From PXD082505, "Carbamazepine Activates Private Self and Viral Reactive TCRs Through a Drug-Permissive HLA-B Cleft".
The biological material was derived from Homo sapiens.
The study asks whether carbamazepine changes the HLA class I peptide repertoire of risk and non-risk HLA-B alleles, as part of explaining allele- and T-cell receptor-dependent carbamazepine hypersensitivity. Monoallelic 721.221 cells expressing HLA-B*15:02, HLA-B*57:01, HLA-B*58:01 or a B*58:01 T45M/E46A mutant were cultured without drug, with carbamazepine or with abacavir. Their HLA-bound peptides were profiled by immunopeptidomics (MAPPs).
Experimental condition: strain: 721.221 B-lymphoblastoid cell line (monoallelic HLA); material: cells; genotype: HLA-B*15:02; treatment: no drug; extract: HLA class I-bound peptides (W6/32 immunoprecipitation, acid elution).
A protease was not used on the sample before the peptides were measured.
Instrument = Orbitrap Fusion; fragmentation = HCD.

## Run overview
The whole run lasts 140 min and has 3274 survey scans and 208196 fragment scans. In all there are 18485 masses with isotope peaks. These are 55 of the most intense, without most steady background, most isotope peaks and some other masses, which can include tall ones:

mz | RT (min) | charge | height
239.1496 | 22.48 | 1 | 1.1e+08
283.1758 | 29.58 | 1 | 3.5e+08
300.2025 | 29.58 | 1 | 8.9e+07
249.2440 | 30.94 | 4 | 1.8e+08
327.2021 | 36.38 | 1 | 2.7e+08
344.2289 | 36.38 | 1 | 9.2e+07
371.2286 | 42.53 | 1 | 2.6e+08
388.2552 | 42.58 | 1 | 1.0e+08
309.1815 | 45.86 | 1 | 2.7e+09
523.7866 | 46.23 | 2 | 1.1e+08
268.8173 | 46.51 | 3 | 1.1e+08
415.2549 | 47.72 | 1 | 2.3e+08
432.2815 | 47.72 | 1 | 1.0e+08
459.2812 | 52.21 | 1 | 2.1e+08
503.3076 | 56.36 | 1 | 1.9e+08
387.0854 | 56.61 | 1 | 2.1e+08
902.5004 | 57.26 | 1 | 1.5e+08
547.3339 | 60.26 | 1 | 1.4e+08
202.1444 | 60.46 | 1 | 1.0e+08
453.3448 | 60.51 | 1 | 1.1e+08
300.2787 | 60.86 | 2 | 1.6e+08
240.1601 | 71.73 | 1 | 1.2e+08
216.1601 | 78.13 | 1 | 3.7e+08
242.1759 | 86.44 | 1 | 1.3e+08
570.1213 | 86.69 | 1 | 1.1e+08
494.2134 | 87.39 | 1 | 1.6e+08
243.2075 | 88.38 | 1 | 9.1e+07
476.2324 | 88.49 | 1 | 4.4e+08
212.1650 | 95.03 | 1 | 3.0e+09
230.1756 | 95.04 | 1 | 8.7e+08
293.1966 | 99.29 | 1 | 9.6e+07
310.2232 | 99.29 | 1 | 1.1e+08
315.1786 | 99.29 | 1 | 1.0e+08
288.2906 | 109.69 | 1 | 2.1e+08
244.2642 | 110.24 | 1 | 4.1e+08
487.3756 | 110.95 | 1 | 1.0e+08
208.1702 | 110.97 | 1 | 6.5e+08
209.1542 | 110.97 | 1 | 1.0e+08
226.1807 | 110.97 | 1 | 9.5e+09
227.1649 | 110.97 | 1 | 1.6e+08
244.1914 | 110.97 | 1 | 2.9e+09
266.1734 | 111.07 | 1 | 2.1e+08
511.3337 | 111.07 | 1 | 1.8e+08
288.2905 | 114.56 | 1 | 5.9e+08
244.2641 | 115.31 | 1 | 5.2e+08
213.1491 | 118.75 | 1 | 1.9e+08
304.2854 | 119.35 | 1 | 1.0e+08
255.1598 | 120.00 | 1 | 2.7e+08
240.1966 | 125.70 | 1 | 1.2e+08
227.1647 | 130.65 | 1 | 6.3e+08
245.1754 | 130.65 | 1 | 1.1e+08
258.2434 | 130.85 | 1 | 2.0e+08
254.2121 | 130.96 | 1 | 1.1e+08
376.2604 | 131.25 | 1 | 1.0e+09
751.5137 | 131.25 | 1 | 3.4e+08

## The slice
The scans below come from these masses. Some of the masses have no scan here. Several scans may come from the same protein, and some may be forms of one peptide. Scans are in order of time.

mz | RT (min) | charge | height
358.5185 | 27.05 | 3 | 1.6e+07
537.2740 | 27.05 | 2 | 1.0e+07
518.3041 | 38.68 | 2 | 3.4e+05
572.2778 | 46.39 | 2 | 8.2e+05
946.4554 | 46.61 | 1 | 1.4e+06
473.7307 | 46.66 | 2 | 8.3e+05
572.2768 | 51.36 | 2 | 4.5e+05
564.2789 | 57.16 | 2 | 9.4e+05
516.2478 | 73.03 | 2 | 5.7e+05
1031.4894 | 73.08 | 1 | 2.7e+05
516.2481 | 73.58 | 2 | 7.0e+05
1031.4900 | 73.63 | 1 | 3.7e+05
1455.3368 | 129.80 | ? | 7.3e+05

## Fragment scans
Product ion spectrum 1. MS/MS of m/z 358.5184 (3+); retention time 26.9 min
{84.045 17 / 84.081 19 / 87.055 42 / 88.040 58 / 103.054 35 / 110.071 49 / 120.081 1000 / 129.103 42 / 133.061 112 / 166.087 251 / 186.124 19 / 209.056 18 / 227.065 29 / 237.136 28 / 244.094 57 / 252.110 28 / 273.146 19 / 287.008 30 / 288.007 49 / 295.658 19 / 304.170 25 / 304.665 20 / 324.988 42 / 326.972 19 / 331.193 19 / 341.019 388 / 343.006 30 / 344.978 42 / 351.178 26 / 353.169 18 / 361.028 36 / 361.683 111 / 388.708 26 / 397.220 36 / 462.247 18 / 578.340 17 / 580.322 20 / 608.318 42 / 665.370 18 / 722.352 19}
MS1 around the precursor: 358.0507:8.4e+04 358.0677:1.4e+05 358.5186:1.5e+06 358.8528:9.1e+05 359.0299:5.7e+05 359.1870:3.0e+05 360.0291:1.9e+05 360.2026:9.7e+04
Likeliest peptide: DQKVHNVSF
Estimated probability: 95%
Assigned peaks: 84.045 imm(Q-NH3); 84.081 imm(K-NH3); 87.055 imm(N); 88.040 a1; 110.071 imm(H); 120.081 imm(F); 166.087 y1; 227.065 b2-NH3; 237.136 VH internal; 244.094 b2; 252.110 HN internal; 295.658 b5-H2O++; 304.665 b5++; 351.178 VHN internal; 353.169 b6-NH3++; 361.683 b6++; 580.322 a5; 608.318 b5; 722.352 b6

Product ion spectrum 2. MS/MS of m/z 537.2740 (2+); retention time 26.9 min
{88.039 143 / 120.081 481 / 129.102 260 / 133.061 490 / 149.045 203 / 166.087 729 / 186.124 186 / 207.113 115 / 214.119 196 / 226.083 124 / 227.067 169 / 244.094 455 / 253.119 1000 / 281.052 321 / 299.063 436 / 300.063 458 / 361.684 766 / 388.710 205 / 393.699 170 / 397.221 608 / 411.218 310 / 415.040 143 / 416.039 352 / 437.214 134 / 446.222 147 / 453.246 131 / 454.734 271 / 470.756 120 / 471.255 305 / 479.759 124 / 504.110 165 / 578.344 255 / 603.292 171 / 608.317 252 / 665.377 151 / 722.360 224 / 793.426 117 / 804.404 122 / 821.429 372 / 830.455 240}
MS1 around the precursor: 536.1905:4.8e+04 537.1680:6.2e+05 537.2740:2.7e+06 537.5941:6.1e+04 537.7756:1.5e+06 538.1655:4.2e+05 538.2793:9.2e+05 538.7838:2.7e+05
Same neutral mass as scan 1, at another charge and at about the same time. Recurring here: scan 1's b2, b5, b6, b6++ and y1.
Likeliest peptide: DQKVHNVSF
Estimated probability: 99%
Assigned peaks: 88.039 a1; 120.081 imm(F); 166.087 y1; 186.124 NV-CO internal; 214.119 NV internal; 226.083 b2-H2O; 227.067 b2-NH3; 244.094 b2; 253.119 y2; 361.684 b6++; 411.218 b7++; 446.222 b8-NH3++; 453.246 b4-H2O; 454.734 b8++; 470.756 y8-H2O++; 471.255 b4; 479.759 y8++; 603.292 y5; 608.317 b5; 722.360 b6; 804.404 b7-NH3; 821.429 b7; 830.455 y7

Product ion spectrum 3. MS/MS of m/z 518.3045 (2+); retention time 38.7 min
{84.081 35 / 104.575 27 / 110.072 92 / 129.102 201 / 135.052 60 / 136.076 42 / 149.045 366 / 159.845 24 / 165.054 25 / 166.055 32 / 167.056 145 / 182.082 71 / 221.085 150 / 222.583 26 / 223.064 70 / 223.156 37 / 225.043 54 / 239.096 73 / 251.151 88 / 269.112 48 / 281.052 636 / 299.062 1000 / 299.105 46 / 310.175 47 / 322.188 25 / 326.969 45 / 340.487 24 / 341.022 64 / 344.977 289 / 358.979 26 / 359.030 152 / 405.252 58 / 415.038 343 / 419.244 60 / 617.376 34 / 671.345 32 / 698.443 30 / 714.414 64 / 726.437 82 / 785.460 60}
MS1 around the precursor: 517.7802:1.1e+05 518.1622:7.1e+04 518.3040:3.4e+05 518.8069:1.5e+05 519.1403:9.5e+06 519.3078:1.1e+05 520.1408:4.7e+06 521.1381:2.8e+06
Likeliest peptide: HLAPPPLKY
Estimated probability: 90%
Assigned peaks: 84.081 imm(K-NH3); 110.072 imm(H); 136.076 imm(Y); 182.082 y1; 223.156 a2; 251.151 b2; 310.175 y2; 322.188 b3; 405.252 y3-H2O; 419.244 b4; 617.376 y5; 698.443 a7; 714.414 y6; 726.437 b7; 785.460 y7

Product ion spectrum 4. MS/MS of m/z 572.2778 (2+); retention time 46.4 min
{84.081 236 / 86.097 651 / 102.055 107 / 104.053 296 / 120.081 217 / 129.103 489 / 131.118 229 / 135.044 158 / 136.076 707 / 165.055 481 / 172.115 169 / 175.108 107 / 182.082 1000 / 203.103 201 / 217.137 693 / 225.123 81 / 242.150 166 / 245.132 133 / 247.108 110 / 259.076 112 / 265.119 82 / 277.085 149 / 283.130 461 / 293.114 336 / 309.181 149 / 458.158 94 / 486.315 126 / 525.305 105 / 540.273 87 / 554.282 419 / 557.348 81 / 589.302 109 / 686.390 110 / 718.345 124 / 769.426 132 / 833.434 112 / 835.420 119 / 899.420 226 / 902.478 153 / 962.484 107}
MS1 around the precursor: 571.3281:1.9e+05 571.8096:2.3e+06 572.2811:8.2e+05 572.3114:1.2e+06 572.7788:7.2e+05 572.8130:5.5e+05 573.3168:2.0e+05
Likeliest peptide: MLKIAEM[Oxidation]EY
Estimated probability: 99%
Assigned peaks: 84.081 imm(K-NH3); 86.097 imm(L/I); 102.055 imm(E); 104.053 imm(M); 136.076 imm(Y); 182.082 y1; 217.137 a2; 245.132 b2; 259.076 EM[Oxidation]-H2O internal; 277.085 EM[Oxidation] internal; 293.114 y2-H2O; 458.158 y3; 486.315 b4; 540.273 prec-CH4SO++; 557.348 b5; 686.390 b6; 769.426 b7-CH4SO; 833.434 b7; 835.420 y7-CH4SO; 899.420 y7; 962.484 b8

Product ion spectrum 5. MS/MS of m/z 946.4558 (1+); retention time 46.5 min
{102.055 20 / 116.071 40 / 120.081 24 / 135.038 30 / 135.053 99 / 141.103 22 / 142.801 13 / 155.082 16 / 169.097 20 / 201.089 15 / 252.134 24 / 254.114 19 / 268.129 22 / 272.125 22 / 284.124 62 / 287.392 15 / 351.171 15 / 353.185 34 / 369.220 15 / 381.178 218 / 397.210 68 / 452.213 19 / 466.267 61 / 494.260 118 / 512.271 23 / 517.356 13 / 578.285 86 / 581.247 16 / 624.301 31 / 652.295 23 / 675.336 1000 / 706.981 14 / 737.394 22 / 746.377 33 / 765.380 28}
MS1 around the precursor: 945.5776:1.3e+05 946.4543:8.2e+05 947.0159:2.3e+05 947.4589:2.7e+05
Likeliest peptide: EAAPPGELY
Estimated probability: 98%
Assigned peaks: 102.055 a1; 141.103 AP-CO internal; 155.082 PG internal; 169.097 AP internal; 201.089 b2; 252.134 PPG internal; 272.125 b3; 284.124 PGE internal; 351.171 b4-H2O; 381.178 PPGE internal; 397.210 PGEL internal; 494.260 PPGEL internal; 578.285 y5; 624.301 a7; 652.295 b7; 675.336 y6; 746.377 y7; 765.380 b8

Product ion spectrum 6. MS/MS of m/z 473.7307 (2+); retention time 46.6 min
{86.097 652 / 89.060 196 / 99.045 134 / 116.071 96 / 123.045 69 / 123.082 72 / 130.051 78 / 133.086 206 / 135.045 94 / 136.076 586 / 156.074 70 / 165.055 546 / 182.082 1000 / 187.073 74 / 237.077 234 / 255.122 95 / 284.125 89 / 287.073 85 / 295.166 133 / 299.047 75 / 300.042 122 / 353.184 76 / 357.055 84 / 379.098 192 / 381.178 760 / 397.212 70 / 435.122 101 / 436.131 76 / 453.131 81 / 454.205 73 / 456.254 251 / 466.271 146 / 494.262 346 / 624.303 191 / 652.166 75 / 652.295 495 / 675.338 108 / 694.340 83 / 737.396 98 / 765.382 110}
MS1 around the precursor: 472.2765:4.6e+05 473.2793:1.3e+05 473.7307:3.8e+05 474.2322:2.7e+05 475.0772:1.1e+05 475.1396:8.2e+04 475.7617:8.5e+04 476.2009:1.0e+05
Same neutral mass as scan 5, in a different charge state and at about the same time. Recurring here: that scan's b7, b8 and y6.
Likeliest peptide: EAAPPGELY
Estimated probability: 90%
Assigned peaks: 86.097 imm(L/I); 136.076 imm(Y); 182.082 y1; 284.125 PGE internal; 295.166 y2; 381.178 PPGE internal; 397.212 PGEL internal; 494.262 PPGEL internal; 624.303 a7; 652.295 b7; 675.338 y6; 765.382 b8

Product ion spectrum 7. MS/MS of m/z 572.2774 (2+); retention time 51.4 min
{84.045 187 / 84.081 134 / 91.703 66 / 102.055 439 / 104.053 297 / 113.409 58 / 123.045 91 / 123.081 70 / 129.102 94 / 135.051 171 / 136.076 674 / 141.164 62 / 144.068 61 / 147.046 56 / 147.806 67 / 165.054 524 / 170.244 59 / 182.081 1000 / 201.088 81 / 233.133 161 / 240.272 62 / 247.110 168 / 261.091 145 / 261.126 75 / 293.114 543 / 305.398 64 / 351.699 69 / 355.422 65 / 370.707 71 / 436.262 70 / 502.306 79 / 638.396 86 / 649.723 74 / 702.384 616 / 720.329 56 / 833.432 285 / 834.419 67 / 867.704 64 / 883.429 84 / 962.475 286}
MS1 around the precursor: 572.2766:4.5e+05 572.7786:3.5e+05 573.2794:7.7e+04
The same precursor as scan 4, but 5 min later. A modification may sit on another residue here, which would move the fragments between the two sites. Recurring here: that scan's b7, b8 and y1.
Likeliest peptide: M[Oxidation]LKIAEMEY
Estimated probability: 98%
Assigned peaks: 84.045 imm(E-H2O); 84.081 imm(K-NH3); 102.055 imm(E); 104.053 imm(M); 136.076 imm(Y); 182.081 y1; 201.088 AE internal; 233.133 a2; 261.091 EM internal; 261.126 b2; 293.114 y2-H2O; 351.699 b6++; 502.306 b4; 702.384 b6; 833.432 b7; 883.429 y7; 962.475 b8

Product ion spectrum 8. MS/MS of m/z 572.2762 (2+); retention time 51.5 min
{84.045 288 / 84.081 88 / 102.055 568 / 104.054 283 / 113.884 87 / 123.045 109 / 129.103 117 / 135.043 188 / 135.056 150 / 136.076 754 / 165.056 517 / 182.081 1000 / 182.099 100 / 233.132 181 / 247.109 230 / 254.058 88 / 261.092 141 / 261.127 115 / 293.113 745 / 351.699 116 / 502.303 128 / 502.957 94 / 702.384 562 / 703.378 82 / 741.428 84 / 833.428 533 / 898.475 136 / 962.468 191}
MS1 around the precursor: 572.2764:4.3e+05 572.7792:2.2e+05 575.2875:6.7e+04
Same precursor as scan 7 and at about the same time. The peaks in common include that scan's b2, b4, b6, b6++, b7, b8 and y1.
Likeliest peptide: M[Oxidation]LKIAEMEY
Estimated probability: 99%
Assigned peaks: 84.045 imm(E-H2O); 84.081 imm(K-NH3); 102.055 imm(E); 104.054 imm(M); 136.076 imm(Y); 182.081 y1; 233.132 a2; 261.092 EM internal; 261.127 b2; 293.113 y2-H2O; 351.699 b6++; 502.303 b4; 702.384 b6; 833.428 b7; 898.475 b8-CH4SO; 962.468 b8

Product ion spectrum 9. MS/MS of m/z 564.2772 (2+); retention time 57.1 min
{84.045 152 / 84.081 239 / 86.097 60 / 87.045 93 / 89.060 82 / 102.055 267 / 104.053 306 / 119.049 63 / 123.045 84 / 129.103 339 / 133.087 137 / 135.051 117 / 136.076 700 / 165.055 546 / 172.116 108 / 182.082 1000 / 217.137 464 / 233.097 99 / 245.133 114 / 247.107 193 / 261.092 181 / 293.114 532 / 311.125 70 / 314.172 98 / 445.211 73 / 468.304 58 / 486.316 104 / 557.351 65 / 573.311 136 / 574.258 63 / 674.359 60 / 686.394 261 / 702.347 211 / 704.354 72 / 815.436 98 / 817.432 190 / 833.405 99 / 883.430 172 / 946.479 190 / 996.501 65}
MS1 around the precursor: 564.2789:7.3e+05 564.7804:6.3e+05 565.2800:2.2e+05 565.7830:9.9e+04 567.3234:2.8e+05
Compared with scan 8, the neutral mass is about 16.00 Da lighter. The peaks in common include that scan's y1. Shifted by that mass: scan 8's b2 to 245.133, b4 to 486.316, b6 to 686.394, b7 to 817.432, b8 to 946.479.
Likeliest peptide: MLKIAEMEY
Estimated probability: 99%
Assigned peaks: 84.045 imm(E-H2O); 84.081 imm(K-NH3); 86.097 imm(L/I); 102.055 imm(E); 104.053 imm(M); 136.076 imm(Y); 182.082 y1; 217.137 a2; 233.097 EM-CO internal; 245.133 b2; 261.092 EM internal; 293.114 y2-H2O; 311.125 y2; 314.172 IAE internal; 445.211 IAEM internal; 468.304 b4-H2O; 486.316 b4; 557.351 b5; 686.394 b6; 817.432 b7; 883.430 y7; 946.479 b8; 996.501 y8

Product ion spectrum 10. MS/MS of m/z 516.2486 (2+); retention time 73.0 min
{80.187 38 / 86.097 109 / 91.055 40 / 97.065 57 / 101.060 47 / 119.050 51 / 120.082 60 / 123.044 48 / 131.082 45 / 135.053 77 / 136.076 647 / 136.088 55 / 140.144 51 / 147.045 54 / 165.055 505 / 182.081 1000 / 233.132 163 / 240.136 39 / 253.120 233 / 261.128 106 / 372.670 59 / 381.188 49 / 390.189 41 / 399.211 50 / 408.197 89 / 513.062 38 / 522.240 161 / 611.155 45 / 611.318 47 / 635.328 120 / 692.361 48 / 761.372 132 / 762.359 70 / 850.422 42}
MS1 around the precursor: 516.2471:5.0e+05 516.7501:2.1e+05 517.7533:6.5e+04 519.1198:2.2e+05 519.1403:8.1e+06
Likeliest peptide: M[Oxidation]LFNLGSAY
Estimated probability: 99%
Assigned peaks: 86.097 imm(L/I); 120.082 imm(F); 136.076 imm(Y); 182.081 y1; 233.132 a2; 253.120 y2; 261.128 b2; 390.189 b3-H2O; 408.197 b3; 522.240 b4; 635.328 b5; 761.372 b7-H2O; 762.359 b7-NH3; 850.422 b8

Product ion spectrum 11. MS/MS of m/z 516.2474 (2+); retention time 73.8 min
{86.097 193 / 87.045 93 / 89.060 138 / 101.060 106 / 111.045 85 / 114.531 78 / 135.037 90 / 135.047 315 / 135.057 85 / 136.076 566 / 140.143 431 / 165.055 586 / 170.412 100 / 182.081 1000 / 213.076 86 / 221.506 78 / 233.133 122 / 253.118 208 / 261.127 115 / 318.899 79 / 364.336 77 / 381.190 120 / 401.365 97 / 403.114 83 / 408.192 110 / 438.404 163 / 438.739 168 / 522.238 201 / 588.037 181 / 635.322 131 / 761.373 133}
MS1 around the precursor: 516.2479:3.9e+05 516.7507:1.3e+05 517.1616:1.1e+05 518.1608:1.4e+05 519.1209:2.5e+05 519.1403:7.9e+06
Same precursor as scan 10. The peaks in common include that scan's b2, b3, b4, b5, y1 and y2.
Likeliest peptide: M[Oxidation]LFNLGSAY
Estimated probability: 99%
Assigned peaks: 86.097 imm(L/I); 136.076 imm(Y); 182.081 y1; 233.133 a2; 253.118 y2; 261.127 b2; 408.192 b3; 522.238 b4; 635.322 b5

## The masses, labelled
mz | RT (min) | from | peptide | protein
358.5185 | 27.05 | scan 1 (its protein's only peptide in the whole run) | DQKVHNVSF | PARVB (rests on one peptide)
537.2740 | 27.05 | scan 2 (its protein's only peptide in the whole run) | DQKVHNVSF | PARVB (rests on one peptide)
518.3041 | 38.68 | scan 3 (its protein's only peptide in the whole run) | HLAPPPLKY | HELZ (rests on one peptide)
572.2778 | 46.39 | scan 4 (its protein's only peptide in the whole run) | MLKIAEM[Oxidation]EY | BYSL (rests on one peptide)
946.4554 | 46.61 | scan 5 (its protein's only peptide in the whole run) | EAAPPGELY | HIRIP3 (rests on one peptide)
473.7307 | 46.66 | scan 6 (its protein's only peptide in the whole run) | EAAPPGELY | HIRIP3 (rests on one peptide)
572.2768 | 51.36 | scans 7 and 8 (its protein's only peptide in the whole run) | M[Oxidation]LKIAEMEY | BYSL (rests on one peptide)
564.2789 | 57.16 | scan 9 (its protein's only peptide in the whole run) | MLKIAEMEY | BYSL (rests on one peptide)
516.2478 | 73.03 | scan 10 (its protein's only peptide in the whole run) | M[Oxidation]LFNLGSAY | CNOT10 (rests on one peptide)
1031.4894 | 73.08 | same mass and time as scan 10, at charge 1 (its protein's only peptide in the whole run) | M[Oxidation]LFNLGSAY | CNOT10 (rests on one peptide)
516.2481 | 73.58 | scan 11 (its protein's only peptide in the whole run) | M[Oxidation]LFNLGSAY | CNOT10 (rests on one peptide)
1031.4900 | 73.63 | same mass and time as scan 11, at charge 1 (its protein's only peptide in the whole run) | M[Oxidation]LFNLGSAY | CNOT10 (rests on one peptide)
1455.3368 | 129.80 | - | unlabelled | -